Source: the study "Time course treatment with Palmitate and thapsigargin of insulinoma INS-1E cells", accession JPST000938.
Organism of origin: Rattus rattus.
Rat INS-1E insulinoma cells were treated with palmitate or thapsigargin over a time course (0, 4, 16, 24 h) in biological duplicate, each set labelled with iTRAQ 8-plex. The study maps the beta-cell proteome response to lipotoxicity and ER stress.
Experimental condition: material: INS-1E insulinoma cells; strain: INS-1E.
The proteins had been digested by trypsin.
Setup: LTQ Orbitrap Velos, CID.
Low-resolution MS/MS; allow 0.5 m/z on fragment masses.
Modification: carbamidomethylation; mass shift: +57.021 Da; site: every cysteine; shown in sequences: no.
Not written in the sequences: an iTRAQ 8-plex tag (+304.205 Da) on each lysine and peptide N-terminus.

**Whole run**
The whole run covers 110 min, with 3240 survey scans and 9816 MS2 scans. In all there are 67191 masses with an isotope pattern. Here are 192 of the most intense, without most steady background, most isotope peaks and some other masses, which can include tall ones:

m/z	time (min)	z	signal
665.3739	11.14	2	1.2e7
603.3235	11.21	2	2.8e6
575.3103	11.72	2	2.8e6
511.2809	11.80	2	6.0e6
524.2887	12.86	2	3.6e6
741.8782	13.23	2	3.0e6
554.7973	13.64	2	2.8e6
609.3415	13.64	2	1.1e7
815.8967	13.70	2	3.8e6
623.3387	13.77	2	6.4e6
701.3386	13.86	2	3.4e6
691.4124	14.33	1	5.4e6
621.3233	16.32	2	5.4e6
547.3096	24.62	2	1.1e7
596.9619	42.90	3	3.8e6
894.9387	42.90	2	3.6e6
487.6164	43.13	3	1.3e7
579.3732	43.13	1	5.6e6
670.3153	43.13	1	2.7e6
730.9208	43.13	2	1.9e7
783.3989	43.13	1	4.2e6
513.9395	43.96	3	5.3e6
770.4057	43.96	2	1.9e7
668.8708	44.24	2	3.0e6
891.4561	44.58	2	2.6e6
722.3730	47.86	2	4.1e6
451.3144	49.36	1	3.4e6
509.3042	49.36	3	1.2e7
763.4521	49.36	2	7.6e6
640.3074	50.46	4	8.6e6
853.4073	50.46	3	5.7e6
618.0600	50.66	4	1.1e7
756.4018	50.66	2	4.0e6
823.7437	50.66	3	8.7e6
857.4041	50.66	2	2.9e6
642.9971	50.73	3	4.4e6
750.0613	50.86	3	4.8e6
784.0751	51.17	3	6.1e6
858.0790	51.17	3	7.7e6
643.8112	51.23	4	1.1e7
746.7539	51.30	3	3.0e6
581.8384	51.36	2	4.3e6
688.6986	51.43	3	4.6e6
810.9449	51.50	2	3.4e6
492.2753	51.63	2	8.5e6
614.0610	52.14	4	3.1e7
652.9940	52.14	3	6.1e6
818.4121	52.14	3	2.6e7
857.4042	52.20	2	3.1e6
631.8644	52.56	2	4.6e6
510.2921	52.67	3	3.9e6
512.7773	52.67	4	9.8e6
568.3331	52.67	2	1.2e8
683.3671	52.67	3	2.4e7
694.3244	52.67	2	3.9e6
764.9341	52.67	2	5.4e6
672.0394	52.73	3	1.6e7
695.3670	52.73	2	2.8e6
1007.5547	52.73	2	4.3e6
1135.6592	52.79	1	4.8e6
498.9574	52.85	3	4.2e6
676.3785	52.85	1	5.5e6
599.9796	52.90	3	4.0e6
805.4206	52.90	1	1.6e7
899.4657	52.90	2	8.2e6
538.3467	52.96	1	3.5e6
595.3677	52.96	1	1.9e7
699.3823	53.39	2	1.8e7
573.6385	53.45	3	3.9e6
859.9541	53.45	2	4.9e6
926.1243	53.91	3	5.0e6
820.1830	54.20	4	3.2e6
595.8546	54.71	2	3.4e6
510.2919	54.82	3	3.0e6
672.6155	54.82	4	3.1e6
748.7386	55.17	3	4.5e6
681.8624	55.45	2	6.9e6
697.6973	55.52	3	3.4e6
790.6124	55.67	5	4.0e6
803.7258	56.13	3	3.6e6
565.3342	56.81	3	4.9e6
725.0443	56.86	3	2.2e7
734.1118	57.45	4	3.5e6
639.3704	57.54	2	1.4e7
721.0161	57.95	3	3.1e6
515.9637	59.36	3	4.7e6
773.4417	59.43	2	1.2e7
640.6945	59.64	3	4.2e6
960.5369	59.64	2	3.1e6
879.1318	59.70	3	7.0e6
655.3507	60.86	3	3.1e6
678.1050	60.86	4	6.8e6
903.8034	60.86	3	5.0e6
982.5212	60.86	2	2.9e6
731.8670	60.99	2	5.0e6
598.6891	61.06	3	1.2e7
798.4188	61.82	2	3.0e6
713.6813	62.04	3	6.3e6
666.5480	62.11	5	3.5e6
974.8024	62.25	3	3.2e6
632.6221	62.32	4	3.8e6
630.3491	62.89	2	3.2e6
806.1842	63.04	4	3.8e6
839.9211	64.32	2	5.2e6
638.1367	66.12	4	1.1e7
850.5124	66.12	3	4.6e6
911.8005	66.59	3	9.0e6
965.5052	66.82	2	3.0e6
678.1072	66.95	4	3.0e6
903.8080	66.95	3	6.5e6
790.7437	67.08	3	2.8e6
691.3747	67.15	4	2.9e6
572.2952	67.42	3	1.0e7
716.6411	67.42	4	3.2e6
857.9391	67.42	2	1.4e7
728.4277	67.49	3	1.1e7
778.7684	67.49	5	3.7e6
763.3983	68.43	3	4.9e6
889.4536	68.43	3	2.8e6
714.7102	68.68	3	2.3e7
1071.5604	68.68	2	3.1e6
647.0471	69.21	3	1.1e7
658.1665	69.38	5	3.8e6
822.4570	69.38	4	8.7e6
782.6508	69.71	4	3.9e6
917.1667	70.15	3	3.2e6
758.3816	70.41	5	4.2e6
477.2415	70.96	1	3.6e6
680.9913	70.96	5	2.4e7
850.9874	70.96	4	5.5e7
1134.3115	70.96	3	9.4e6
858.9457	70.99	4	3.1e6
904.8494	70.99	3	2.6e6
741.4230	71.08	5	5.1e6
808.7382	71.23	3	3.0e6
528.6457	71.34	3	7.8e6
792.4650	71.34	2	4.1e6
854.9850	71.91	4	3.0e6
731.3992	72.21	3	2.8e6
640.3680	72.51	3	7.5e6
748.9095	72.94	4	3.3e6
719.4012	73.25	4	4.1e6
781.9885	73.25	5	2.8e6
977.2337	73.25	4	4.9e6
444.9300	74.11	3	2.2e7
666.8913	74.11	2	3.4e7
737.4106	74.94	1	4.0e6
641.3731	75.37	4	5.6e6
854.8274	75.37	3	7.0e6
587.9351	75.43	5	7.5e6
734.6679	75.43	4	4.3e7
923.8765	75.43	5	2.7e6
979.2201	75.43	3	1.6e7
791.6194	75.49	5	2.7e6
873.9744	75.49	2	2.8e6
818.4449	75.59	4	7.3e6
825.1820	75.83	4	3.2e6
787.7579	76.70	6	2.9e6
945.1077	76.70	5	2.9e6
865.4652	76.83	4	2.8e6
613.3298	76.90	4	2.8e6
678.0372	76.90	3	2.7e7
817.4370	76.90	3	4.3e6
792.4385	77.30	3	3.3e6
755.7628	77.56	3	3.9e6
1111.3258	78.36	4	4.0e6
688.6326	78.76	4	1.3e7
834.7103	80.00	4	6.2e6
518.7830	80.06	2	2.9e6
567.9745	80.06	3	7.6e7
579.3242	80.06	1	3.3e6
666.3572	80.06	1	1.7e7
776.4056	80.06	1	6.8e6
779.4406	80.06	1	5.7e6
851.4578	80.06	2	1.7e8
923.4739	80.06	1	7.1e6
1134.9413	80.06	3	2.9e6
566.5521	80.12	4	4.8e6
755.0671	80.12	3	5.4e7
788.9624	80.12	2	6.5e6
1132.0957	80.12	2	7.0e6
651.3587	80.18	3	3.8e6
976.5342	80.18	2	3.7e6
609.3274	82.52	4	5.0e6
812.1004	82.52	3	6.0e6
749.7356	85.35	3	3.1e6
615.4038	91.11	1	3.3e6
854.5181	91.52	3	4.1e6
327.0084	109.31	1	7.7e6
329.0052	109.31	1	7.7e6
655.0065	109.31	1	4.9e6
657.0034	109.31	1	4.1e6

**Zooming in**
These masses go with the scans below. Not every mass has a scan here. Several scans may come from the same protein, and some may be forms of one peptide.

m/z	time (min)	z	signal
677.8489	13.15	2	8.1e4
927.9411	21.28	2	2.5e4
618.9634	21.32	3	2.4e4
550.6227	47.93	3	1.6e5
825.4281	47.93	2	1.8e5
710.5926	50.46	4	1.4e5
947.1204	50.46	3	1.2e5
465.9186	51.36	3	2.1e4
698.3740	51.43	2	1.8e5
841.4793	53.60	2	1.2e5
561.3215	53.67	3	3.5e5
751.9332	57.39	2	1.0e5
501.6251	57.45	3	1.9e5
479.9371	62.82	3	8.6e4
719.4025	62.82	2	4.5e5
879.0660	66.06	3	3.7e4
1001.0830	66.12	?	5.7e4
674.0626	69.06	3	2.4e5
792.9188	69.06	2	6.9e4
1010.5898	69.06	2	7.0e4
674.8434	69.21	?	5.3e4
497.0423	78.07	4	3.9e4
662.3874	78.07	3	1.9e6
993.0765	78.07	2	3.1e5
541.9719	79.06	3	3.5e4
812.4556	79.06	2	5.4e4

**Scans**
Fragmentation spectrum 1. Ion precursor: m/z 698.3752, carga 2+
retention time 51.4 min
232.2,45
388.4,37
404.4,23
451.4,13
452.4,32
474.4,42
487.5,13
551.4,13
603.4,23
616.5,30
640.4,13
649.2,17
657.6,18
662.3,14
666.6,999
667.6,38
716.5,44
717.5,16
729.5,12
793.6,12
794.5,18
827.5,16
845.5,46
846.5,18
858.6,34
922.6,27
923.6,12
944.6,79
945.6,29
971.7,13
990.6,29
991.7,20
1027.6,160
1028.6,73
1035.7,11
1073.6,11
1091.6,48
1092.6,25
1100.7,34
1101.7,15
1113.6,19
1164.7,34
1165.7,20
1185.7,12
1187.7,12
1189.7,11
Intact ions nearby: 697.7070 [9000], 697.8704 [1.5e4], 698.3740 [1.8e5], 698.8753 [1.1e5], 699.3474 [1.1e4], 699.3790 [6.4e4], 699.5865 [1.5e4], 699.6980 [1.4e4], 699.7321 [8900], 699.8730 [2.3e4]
Fragment annotation: 232.2: y2 | 474.4: y4 | 603.4: y5 | 716.5: y6 | 845.5: y7 | 944.6: y8 | 452.4: b1 | 922.6: b5 | 1164.7: b7 | 717.5: y6 isotope | 846.5: y7 isotope | 923.6: b5 isotope | 945.6: y8 isotope | 1165.7: b7 isotope
Possible identities:
- M(+15.99)VEIEIEGR: 0.90
Source protein: Bromodomain containing 1 (Brd1, D3ZUW8, Rattus norvegicus)

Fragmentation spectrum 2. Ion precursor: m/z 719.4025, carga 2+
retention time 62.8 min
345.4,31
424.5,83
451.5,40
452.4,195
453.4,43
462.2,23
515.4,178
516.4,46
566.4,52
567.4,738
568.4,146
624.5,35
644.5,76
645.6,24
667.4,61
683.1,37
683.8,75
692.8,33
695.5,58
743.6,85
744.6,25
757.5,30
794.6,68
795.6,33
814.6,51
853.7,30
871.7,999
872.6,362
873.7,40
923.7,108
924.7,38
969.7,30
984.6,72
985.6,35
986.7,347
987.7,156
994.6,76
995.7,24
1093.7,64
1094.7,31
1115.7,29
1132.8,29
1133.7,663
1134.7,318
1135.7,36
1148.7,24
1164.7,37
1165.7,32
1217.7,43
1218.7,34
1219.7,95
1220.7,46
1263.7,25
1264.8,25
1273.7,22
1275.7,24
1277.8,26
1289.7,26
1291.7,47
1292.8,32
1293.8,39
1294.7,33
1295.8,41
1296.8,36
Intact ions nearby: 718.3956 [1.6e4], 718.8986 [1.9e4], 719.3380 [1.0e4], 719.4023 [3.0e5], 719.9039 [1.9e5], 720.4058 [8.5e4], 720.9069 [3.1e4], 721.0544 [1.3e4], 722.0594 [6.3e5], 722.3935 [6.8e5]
Fragment annotation: 345.4: y3 | 515.4: y5 | 644.5: y6 | 743.6: y7 | 814.6: y8 | 871.7: y9 | 986.7: y10 | 452.4: b1 | 567.4: b2 | 624.5: b3 | 695.5: b4 | 794.6: b5 | 923.7: b6 | 994.6: b7 | 1093.7: b8 | 1164.7: b9 | 1263.7: b10 | 853.7: y9-H2O | 969.7: y10-NH3 | 424.5: a1 | 667.4: a4 | 453.4: b1 isotope | 516.4: y5 isotope | 568.4: b2 isotope | 645.6: y6 isotope | 744.6: y7 isotope | 795.6: b5 isotope | 872.6: y9 isotope | 924.7: b6 isotope | 987.7: y10 isotope | 995.7: b7 isotope | 1094.7: b8 isotope | 1165.7: b9 isotope | 1264.8: b10 isotope
Possible identities:
- FDGAVEAVAVR: 0.99
Source protein: alpha-1,2-Mannosidase (Man1a2, D3ZR49, Rattus norvegicus)

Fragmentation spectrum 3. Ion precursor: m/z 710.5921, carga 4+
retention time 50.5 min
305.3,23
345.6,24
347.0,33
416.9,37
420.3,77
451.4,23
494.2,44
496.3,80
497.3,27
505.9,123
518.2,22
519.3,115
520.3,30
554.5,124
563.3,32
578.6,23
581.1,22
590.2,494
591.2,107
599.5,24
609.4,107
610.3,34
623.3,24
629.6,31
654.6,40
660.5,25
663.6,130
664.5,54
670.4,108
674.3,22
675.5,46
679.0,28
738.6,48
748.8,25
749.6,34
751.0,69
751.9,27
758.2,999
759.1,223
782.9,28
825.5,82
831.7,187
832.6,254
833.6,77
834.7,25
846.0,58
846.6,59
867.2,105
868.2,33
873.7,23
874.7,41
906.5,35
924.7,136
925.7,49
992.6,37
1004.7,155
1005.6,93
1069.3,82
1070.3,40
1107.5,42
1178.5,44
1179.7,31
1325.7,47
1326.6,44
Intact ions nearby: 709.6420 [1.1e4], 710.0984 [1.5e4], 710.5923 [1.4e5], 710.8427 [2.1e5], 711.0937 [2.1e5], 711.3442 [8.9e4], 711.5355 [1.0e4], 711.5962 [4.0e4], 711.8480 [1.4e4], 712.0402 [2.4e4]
Fragment annotation: 496.3: y4 | 609.4: y5 | 305.3: y5^2+ | 825.5: y7 | 758.2: y10^2+ | 505.9: y10^3+ | 831.7: y11^2+ | 867.2: y12^2+ | 924.7: y13^2+ | 1004.7: y14^2+ | 670.4: y14^3+ | 1069.3: y15^2+ | 420.3: b1 | 519.3: b2 | 832.6: b5 | 992.6: b6 | 1107.5: b7 | 554.5: b7^2+ | 1325.7: b9 | 663.6: b9^2+ | 675.5: a4 | 590.2: b8^2+ or b3 | 497.3: y4 isotope | 520.3: b2 isotope | 610.3: y5 isotope | 833.6: b5 isotope | 1326.6: b9 isotope
Possible identities:
- DVALECDAM(+15.99)PCKSELSM(+15.99)SR: 0.99
Source protein: Deoxynucleotidyltransferase, terminal, interacting protein 2 (Dnttip2, D3ZHM7, Rattus norvegicus)

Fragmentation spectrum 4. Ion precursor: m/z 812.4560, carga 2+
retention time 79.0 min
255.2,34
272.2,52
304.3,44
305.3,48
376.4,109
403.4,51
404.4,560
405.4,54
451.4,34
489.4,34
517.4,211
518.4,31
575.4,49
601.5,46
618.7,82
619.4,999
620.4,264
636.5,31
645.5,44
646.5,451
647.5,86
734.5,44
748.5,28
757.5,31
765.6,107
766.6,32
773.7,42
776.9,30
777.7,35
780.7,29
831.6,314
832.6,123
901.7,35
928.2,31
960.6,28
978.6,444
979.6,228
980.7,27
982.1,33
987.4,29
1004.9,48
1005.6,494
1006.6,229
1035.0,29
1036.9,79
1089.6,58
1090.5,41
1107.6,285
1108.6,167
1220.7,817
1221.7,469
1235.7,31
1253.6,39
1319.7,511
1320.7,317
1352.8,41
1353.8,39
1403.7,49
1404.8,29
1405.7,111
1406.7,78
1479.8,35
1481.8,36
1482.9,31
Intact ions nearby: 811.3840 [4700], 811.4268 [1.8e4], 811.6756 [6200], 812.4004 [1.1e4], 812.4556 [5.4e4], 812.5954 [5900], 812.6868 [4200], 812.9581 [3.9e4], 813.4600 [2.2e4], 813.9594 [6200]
Fragment annotation: 272.2: y2 | 619.4: y5 | 734.5: y6 | 831.6: y7 | 978.6: y8 | 1107.6: y9 | 1220.7: y10 | 404.4: b1 | 517.4: b2 | 646.5: b3 | 1005.6: b6 | 1253.6: b8 | 1352.8: b9 | 255.2: y2-NH3 | 601.5: y5-H2O | 960.6: y8-H2O | 1089.6: y9-H2O | 1235.7: b8-H2O | 376.4: a1 | 489.4: a2 | 765.6: a4 | 405.4: b1 isotope | 518.4: b2 isotope | 620.4: y5 isotope | 647.5: b3 isotope | 832.6: y7 isotope | 979.6: y8 isotope | 1006.6: b6 isotope | 1108.6: y9 isotope | 1221.7: y10 isotope | 1353.8: b9 isotope
Possible identities:
- VLEFPDFTVPR: 0.99
Source protein: Proline rich 14-like (Prr14l, M0RAJ5, Rattus norvegicus)

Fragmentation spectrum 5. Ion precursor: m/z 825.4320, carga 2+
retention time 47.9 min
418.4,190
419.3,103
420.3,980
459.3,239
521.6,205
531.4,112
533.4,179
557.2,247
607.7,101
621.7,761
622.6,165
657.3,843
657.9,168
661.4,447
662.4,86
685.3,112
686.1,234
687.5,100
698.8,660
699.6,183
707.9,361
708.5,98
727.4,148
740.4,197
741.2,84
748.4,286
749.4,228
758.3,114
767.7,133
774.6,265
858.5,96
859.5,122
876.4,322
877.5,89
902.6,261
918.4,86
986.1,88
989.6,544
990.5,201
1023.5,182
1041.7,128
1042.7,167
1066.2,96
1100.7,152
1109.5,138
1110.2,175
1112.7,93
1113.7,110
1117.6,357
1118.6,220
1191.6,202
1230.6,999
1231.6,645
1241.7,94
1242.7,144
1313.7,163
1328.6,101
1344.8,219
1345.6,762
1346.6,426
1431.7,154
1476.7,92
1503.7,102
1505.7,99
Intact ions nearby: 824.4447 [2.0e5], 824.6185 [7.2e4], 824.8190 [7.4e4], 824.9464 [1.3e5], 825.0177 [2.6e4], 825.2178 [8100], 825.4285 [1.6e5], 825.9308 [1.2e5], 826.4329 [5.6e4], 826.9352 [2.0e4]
Fragment annotation: 459.3: y4 | 748.4: y6 | 876.4: y7 | 989.6: y8 | 1117.6: y9 | 1230.6: y10 | 420.3: b1 | 533.4: b2 | 661.4: b3 | 774.6: b4 | 902.6: b5 | 1191.6: b7 | 858.5: y7-H2O | 859.5: y7-NH3 | 662.4: b3 isotope | 877.5: y7 isotope | 990.5: y8 isotope | 1118.6: y9 isotope | 1231.6: y10 isotope
Possible identities:
- DLQLQCEANVR: 0.99
Source protein: STE20-like serine/threonine-protein kinase (Slk, O08815, Rattus norvegicus)

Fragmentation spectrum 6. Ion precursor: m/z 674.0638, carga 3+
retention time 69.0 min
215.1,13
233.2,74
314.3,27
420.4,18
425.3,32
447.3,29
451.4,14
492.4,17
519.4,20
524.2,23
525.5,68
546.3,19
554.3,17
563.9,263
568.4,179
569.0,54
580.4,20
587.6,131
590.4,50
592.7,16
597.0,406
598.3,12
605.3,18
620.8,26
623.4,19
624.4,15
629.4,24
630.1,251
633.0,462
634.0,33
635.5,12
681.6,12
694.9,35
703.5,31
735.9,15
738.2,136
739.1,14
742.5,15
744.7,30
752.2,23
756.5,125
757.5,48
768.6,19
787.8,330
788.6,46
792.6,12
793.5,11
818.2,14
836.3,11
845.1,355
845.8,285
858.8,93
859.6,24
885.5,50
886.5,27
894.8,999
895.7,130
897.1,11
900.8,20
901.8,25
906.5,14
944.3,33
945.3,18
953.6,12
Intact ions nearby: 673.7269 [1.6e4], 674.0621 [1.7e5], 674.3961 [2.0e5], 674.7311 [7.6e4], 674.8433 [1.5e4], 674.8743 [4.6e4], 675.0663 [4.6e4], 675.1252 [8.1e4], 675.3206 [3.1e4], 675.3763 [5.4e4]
Fragment annotation: 233.2: y2 | 447.3: y4 | 756.5: y7 | 885.5: y8 | 519.4: b2 | 590.4: b3 | 703.5: b4 | 568.4: b5^2+ | 633.0: b6^2+ | 738.2: b8^2+ | 787.8: b9^2+ | 845.1: b10^2+ | 894.8: b11^2+ | 944.3: b12^2+ | 314.3: y3-H2O | 757.5: y7 isotope | 886.5: y8 isotope
Possible identities:
- DVAIKEPLVDVVD: 0.99
Source protein: Protein arginine N-methyltransferase 1 (Prmt1, Q63009, Rattus norvegicus)

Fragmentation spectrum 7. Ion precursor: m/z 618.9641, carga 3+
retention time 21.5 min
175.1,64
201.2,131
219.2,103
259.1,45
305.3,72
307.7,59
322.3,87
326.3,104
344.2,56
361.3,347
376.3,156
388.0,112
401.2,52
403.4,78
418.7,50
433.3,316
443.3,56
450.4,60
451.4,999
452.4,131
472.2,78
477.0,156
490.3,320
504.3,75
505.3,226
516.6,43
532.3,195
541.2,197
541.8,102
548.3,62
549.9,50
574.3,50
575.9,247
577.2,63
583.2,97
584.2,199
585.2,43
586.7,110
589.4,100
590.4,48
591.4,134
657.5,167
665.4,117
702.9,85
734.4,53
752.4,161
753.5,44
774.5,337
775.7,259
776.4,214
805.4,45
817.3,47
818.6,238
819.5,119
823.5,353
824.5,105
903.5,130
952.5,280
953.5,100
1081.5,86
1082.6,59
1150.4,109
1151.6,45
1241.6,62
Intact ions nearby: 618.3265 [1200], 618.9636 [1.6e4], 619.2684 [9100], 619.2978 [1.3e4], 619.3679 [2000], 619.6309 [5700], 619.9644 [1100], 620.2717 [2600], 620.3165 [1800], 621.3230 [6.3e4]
Fragment annotation: 451.4: y1 | 307.7: y2^2+ | 774.5: y3 | 388.0: y3^2+ | 903.5: y4 | 376.3: b1 | 505.3: b2 | 665.4: b3 | 752.4: b4 | 823.5: b5 | 952.5: b6 | 477.0: b6^2+ | 1081.5: b7 | 541.2: b7^2+ | 1241.6: b8 | 702.9: b9^2+ | 433.3: y1-H2O | 734.4: b4-H2O | 805.4: b5-H2O | 403.4: b5-H2O^2+ | 532.3: b7-H2O^2+ | 452.4: y1 isotope | 753.5: b4 isotope | 824.5: b5 isotope | 953.5: b6 isotope | 1082.6: b7 isotope
Possible identities:
- AECSAEECYK: 0.99
Source protein: NADP-dependent malic enzyme (Me1, P13697, Rattus norvegicus)

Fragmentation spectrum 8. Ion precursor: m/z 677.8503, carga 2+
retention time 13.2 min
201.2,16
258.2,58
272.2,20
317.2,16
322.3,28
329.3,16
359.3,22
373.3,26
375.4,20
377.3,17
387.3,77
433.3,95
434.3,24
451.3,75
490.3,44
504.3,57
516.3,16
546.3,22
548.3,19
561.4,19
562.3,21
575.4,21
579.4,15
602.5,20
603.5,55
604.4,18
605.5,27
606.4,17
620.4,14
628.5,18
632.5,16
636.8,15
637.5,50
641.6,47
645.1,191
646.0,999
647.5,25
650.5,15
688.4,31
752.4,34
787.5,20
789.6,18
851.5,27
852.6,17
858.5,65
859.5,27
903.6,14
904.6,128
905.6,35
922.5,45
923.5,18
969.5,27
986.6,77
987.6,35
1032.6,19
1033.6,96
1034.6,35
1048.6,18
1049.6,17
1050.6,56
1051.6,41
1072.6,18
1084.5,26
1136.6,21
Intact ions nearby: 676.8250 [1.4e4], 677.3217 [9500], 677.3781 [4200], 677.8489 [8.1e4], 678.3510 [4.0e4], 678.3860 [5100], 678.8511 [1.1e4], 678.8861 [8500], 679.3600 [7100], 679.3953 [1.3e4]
Fragment annotation: 322.3: y2 | 451.3: y3 | 752.4: y6 | 851.5: y7 | 922.5: y8 | 433.3: b1 | 504.3: b2 | 603.5: b3 | 789.6: b5 | 904.6: b6 | 1033.6: b7 | 575.4: a3 | 604.4: b3 isotope | 852.6: y7 isotope | 905.6: b6 isotope | 923.5: y8 isotope | 1034.6: b7 isotope
Possible identities:
- QAVSVDEM(+15.99)R: 0.99
Source protein: Kinesin-like protein (Kif3a, A0A8I6AP89, Rattus norvegicus)

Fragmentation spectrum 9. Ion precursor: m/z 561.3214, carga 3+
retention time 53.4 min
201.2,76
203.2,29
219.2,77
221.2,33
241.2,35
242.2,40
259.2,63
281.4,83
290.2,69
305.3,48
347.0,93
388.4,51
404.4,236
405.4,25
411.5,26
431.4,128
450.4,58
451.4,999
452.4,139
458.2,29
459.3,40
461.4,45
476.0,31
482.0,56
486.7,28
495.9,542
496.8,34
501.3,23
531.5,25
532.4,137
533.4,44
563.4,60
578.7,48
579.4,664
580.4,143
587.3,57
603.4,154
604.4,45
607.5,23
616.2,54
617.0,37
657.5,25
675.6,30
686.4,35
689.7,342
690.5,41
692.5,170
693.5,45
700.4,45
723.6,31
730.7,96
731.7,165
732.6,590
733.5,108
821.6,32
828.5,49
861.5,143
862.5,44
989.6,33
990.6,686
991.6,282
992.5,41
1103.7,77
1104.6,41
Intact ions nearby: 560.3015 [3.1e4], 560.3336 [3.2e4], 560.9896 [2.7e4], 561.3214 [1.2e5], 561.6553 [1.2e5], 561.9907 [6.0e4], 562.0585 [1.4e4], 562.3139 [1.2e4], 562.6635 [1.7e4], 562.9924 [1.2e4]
Fragment annotation: 451.4: y1 | 579.4: y2 | 290.2: y2^2+ | 692.5: y3 | 347.0: y3^2+ | 821.6: y4 | 476.0: y5^2+ | 404.4: b1 | 461.4: b2 | 532.4: b3 | 603.4: b4 | 732.6: b5 | 861.5: b6 | 431.4: b6^2+ | 990.6: b7 | 495.9: b7^2+ | 1103.7: b8 | 405.4: b1 isotope | 452.4: y1 isotope | 533.4: b3 isotope | 580.4: y2 isotope | 604.4: b4 isotope | 693.5: y3 isotope | 733.5: b5 isotope | 862.5: b6 isotope | 991.6: b7 isotope | 1104.6: b8 isotope
Possible identities:
- VGAAEEELQK: 0.99
Source protein: Ribosome-binding protein 1 (Rrbp1, F1M853, Rattus norvegicus)

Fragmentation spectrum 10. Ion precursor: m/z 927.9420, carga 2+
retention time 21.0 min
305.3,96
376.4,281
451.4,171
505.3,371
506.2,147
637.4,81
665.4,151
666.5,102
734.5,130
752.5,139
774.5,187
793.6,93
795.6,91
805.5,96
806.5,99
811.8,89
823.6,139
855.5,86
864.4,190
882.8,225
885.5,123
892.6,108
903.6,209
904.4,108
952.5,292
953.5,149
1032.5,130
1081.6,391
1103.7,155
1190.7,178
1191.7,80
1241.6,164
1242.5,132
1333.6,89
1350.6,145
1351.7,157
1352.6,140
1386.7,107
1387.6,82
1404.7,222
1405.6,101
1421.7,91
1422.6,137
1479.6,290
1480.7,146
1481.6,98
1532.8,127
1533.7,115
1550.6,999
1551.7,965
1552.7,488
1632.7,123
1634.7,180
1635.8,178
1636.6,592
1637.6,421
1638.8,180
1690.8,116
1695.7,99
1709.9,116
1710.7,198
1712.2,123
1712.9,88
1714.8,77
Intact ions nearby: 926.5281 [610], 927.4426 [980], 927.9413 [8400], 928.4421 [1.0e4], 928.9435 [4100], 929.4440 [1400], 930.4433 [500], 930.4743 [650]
Same neutral mass as scan 7, at another charge. Recurring here: that scan's b4, b5, b6, b7, b8, y1, y3 and y4.
Fragment annotation: 451.4: y1 | 774.5: y3 | 903.6: y4 | 1032.5: y5 | 1103.7: y6 | 1190.7: y7 | 1350.6: y8 | 1479.6: y9 | 376.4: b1 | 505.3: b2 | 665.4: b3 | 752.5: b4 | 823.6: b5 | 952.5: b6 | 1081.6: b7 | 1241.6: b8 | 1404.7: b9 | 885.5: y4-H2O | 1333.6: y8-NH3 | 734.5: b4-H2O | 805.5: b5-H2O | 1386.7: b9-H2O | 637.4: a3 | 506.2: b2 isotope | 904.4: y4 isotope | 953.5: b6 isotope | 1191.7: y7 isotope | 1242.5: b8 isotope | 1387.6: b9-H2O isotope | 1405.6: b9 isotope | 1480.7: y9 isotope
Possible identities:
- AECSAEECYK: 0.99
Source protein: NADP-dependent malic enzyme (Me1, P13697, Rattus norvegicus)

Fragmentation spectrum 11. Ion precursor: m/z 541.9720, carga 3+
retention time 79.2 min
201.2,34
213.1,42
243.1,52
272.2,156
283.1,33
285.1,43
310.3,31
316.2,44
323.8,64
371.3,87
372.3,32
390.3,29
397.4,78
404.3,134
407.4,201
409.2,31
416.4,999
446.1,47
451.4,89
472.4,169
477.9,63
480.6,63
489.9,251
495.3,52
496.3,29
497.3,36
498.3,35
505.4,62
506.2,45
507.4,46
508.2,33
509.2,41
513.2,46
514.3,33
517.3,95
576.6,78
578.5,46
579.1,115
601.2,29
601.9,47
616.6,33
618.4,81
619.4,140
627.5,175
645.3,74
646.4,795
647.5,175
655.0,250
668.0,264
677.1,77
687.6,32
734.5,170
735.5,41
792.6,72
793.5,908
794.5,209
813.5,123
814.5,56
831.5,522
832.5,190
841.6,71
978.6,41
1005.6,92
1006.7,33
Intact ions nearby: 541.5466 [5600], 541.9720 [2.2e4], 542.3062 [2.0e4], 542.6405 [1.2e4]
Same neutral mass as scan 4, in a different charge state and at about the same time. Shared peaks include scan 4's b2, b3, b6, y2, y5, y6, y7 and y8.
Fragment annotation: 272.2: y2 | 371.3: y3 | 472.4: y4 | 619.4: y5 | 310.3: y5^2+ | 734.5: y6 | 831.5: y7 | 416.4: y7^2+ | 978.6: y8 | 489.9: y8^2+ | 404.3: b1 | 517.3: b2 | 646.4: b3 | 793.5: b4 | 1005.6: b6 | 627.5: b8^2+ | 813.5: y7-H2O | 407.4: y7-H2O^2+ | 668.0: b9-H2O^2+ | 618.4: b8-H2O^2+ or a3 | 647.5: b3 isotope | 735.5: y6 isotope | 794.5: b4 isotope | 832.5: y7 isotope | 1006.7: b6 isotope
Possible identities:
- VLEFPDFTVPR: 0.99
Source protein: Proline rich 14-like (Prr14l, M0RAJ5, Rattus norvegicus)

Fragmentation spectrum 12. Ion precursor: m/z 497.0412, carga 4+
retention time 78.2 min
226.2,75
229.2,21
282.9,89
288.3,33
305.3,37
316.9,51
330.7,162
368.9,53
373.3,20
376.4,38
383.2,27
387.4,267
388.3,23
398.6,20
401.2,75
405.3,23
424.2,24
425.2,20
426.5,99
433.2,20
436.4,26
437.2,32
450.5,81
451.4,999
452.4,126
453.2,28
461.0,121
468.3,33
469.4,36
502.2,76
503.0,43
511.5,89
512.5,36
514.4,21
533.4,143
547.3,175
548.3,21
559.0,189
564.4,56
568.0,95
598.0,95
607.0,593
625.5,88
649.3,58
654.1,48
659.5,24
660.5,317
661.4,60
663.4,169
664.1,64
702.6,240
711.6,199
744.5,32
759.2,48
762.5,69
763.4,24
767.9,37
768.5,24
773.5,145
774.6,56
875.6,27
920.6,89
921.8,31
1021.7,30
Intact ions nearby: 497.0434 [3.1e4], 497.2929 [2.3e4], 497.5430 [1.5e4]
Fragment annotation: 451.4: y1 | 226.2: y1^2+ | 564.4: y2 | 282.9: y2^2+ | 426.5: y5^2+ | 533.4: y7^2+ | 607.0: y8^2+ | 663.4: y9^2+ | 376.4: b1 | 433.2: b2 | 547.3: b3 | 660.5: b4 | 330.7: b4^2+ | 773.5: b5 | 387.4: b5^2+ | 920.6: b6 | 461.0: b6^2+ | 1021.7: b7 | 511.5: b7^2+ | 568.0: b8^2+ | 625.5: b9^2+ | 598.0: y8-H2O^2+ | 559.0: b8-H2O^2+ | 702.6: b11-H2O^2+ | 405.3: a2 | 711.6: b11^2+ or y10-NH3^2+ | 452.4: y1 isotope | 548.3: b3 isotope | 774.6: b5 isotope
Possible identities:
- AGNILFTLDGDIK: 0.99
Source protein: STE20-like serine/threonine-protein kinase (Slk, O08815, Rattus norvegicus)

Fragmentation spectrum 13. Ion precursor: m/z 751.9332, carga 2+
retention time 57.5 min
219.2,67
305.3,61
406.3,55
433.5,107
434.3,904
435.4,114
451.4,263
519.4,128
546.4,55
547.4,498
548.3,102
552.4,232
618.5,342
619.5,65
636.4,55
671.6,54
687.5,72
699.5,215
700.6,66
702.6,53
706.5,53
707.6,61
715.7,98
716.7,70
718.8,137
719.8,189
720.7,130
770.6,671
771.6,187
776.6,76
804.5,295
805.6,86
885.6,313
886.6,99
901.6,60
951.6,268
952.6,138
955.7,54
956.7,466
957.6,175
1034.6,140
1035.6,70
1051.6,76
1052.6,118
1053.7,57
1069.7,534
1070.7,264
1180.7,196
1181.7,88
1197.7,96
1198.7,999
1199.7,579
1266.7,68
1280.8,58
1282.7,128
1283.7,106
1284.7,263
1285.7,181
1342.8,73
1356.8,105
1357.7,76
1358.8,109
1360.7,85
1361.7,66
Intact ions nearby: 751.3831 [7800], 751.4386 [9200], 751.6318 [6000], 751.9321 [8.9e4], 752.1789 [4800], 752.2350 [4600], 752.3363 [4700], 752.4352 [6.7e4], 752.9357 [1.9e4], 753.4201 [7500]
Fragment annotation: 451.4: y1 | 552.4: y2 | 699.5: y3 | 770.6: y4 | 885.6: y5 | 956.7: y6 | 1069.7: y7 | 434.3: b1 | 547.4: b2 | 618.5: b3 | 804.5: b5 | 951.6: b6 | 1052.6: b7 | 1051.6: y7-H2O | 1034.6: b7-H2O | 406.3: a1 | 519.4: a2 | 776.6: a5 | 435.4: b1 isotope | 548.3: b2 isotope | 619.5: b3 isotope | 700.6: y3 isotope | 771.6: y4 isotope | 805.6: b5 isotope | 886.6: y5 isotope | 952.6: b6 isotope | 957.6: y6 isotope | 1053.7: b7 isotope | 1070.7: y7 isotope
Possible identities:
- EIADAFTK: 0.99
Source protein: 4-trimethylaminobutyraldehyde dehydrogenase (Aldh9a1, Q9JLJ3, Rattus norvegicus)

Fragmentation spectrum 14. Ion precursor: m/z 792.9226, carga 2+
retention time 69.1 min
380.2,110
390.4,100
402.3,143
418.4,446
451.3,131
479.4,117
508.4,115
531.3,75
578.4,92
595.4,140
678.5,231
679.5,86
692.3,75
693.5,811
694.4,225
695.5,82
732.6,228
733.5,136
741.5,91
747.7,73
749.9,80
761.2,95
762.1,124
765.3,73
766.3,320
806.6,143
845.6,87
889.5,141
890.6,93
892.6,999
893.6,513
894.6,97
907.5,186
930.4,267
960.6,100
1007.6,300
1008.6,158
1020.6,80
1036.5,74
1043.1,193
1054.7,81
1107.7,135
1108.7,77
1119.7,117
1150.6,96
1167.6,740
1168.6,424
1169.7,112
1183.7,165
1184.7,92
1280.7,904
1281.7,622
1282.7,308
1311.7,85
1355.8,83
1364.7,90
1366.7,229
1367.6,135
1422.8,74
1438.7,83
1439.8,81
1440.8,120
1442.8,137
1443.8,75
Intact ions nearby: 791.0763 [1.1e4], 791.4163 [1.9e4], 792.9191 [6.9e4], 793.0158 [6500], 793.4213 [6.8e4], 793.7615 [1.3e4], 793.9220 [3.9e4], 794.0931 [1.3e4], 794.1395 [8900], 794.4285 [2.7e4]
Fragment annotation: 402.3: y3 | 531.3: y4 | 678.5: y5 | 892.6: y7 | 1007.6: y8 | 1167.6: y9 | 418.4: b1 | 578.4: b2 | 693.5: b3 | 806.6: b4 | 907.5: b5 | 1054.7: b6 | 1183.7: b7 | 1311.7: b8 | 1150.6: y9-NH3 | 889.5: b5-H2O | 1036.5: b6-H2O | 390.4: a1 | 679.5: y5 isotope | 694.4: b3 isotope | 890.6: b5-H2O isotope | 893.6: y7 isotope | 1008.6: y8 isotope | 1168.6: y9 isotope | 1184.7: b7 isotope
Possible identities:
- LCDLTFEQVR: 0.99
Source protein: Glycerophosphodiester phosphodiesterase 1 (Gde1, Q9JL55, Rattus norvegicus)

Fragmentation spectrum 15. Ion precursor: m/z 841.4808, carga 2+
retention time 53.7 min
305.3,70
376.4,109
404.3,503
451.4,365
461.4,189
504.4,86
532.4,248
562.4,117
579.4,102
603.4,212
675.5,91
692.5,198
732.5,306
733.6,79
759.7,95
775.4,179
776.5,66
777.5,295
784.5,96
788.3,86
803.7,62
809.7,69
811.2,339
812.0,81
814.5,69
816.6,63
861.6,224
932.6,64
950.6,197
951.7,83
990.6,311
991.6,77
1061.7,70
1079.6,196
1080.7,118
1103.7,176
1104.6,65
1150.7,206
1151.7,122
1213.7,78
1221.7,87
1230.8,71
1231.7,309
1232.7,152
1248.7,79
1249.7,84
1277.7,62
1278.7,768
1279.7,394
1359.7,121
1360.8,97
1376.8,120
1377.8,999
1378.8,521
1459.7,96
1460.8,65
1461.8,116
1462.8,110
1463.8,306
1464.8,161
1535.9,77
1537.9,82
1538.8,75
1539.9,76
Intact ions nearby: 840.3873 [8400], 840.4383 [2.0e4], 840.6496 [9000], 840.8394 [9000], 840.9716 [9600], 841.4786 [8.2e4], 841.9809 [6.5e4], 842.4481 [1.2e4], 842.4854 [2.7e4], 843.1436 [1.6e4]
The same neutral mass as scan 9, in a different charge state and at about the same time. Shared peaks include that scan's b4, b5, b6, b7, b8, y1, y2 and y3.
Fragment annotation: 451.4: y1 | 579.4: y2 | 692.5: y3 | 950.6: y5 | 1079.6: y6 | 1150.7: y7 | 1221.7: y8 | 1278.7: y9 | 404.3: b1 | 461.4: b2 | 532.4: b3 | 603.4: b4 | 732.5: b5 | 861.6: b6 | 990.6: b7 | 1103.7: b8 | 1231.7: b9 | 562.4: y2-NH3 | 675.5: y3-NH3 | 932.6: y5-H2O | 1061.7: y6-H2O | 1213.7: b9-H2O | 376.4: a1 | 504.4: a3 | 733.6: b5 isotope | 951.7: y5 isotope | 991.6: b7 isotope | 1080.7: y6 isotope | 1104.6: b8 isotope | 1151.7: y7 isotope | 1232.7: b9 isotope | 1279.7: y9 isotope
Possible identities:
- VGAAEEELQK: 0.99
Source protein: Ribosome-binding protein 1 (Rrbp1, F1M853, Rattus norvegicus)

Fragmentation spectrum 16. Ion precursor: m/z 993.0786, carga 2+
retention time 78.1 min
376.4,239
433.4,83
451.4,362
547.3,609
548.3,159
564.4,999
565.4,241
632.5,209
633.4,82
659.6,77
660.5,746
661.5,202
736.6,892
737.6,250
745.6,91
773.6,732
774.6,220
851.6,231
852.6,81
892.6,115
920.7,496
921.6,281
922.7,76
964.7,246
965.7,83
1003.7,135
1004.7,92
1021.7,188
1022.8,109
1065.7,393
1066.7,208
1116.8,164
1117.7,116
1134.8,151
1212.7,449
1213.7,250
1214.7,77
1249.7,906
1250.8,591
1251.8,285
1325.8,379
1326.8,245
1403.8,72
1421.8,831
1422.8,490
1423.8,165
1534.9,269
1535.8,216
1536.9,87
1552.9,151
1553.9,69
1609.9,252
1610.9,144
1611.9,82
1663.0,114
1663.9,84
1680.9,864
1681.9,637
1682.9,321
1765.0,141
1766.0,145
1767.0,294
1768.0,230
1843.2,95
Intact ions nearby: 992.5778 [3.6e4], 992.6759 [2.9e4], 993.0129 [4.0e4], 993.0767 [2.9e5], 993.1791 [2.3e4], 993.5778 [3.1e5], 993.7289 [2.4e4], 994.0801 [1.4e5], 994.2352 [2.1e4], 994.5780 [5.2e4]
Same neutral mass as scan 12, at another charge and at about the same time. Recurring here: that scan's b2, b3, b4, b5, b6, b7, y1 and y2.
Fragment annotation: 451.4: y1 | 564.4: y2 | 736.6: y4 | 851.6: y5 | 964.7: y6 | 1065.7: y7 | 1212.7: y8 | 1325.8: y9 | 1552.9: y11 | 1609.9: y12 | 376.4: b1 | 433.4: b2 | 547.3: b3 | 660.5: b4 | 773.6: b5 | 920.7: b6 | 1021.7: b7 | 1134.8: b8 | 1249.7: b9 | 1421.8: b11 | 1534.9: b12 | 1003.7: b7-H2O | 1403.8: b11-H2O | 632.5: a4 | 745.6: a5 | 548.3: b3 isotope | 565.4: y2 isotope | 737.6: y4 isotope | 774.6: b5 isotope | 852.6: y5 isotope | 921.6: b6 isotope | 965.7: y6 isotope | 1004.7: b7-H2O isotope | 1022.8: b7 isotope | 1066.7: y7 isotope | 1213.7: y8 isotope | 1250.8: b9 isotope | 1326.8: y9 isotope | 1422.8: b11 isotope | 1535.8: b12 isotope | 1553.9: y11 isotope | 1610.9: y12 isotope
Possible identities:
- AGNILFTLDGDIK: 0.99
Source protein: STE20-like serine/threonine-protein kinase (Slk, O08815, Rattus norvegicus)

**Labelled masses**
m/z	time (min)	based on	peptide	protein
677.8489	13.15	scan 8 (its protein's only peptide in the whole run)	QAVSVDEM(+15.99)R	Kif3a (rests on one peptide)
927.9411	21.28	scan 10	AECSAEECYK	Me1
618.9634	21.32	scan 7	AECSAEECYK	Me1
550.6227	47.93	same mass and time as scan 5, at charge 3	DLQLQCEANVR	Slk
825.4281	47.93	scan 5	DLQLQCEANVR	Slk
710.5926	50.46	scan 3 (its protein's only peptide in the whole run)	DVALECDAM(+15.99)PCKSELSM(+15.99)SR	Dnttip2 (rests on one peptide)
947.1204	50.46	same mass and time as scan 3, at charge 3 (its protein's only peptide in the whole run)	DVALECDAM(+15.99)PCKSELSM(+15.99)SR	Dnttip2 (rests on one peptide)
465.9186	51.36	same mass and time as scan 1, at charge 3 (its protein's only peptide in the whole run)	M(+15.99)VEIEIEGR	Brd1 (rests on one peptide)
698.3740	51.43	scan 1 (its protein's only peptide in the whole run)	M(+15.99)VEIEIEGR	Brd1 (rests on one peptide)
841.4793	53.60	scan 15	VGAAEEELQK	Rrbp1
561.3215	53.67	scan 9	VGAAEEELQK	Rrbp1
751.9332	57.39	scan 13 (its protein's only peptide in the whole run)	EIADAFTK	Aldh9a1 (rests on one peptide)
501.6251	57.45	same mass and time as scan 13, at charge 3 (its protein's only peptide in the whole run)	EIADAFTK	Aldh9a1 (rests on one peptide)
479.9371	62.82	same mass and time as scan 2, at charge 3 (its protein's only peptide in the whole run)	FDGAVEAVAVR	Man1a2 (rests on one peptide)
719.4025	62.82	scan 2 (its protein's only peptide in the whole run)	FDGAVEAVAVR	Man1a2 (rests on one peptide)
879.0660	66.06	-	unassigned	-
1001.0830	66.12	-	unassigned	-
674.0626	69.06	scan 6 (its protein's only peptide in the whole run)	DVAIKEPLVDVVD	Prmt1 (rests on one peptide)
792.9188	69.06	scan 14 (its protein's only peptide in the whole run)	LCDLTFEQVR	Gde1 (rests on one peptide)
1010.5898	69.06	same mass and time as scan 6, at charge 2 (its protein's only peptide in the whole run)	DVAIKEPLVDVVD	Prmt1 (rests on one peptide)
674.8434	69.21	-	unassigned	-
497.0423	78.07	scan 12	AGNILFTLDGDIK	Slk
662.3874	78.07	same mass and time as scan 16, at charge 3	AGNILFTLDGDIK	Slk
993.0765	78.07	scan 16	AGNILFTLDGDIK	Slk
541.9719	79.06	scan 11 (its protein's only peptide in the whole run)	VLEFPDFTVPR	Prr14l (rests on one peptide)
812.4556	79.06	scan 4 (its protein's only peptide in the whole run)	VLEFPDFTVPR	Prr14l (rests on one peptide)

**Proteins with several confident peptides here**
- Scans 5, 12 and 16: 2 peptides of STE20-like serine/threonine-protein kinase (Slk, O08815, Rattus norvegicus). These scans cover residues 158-170 and 1101-1111 of its 1206 residues.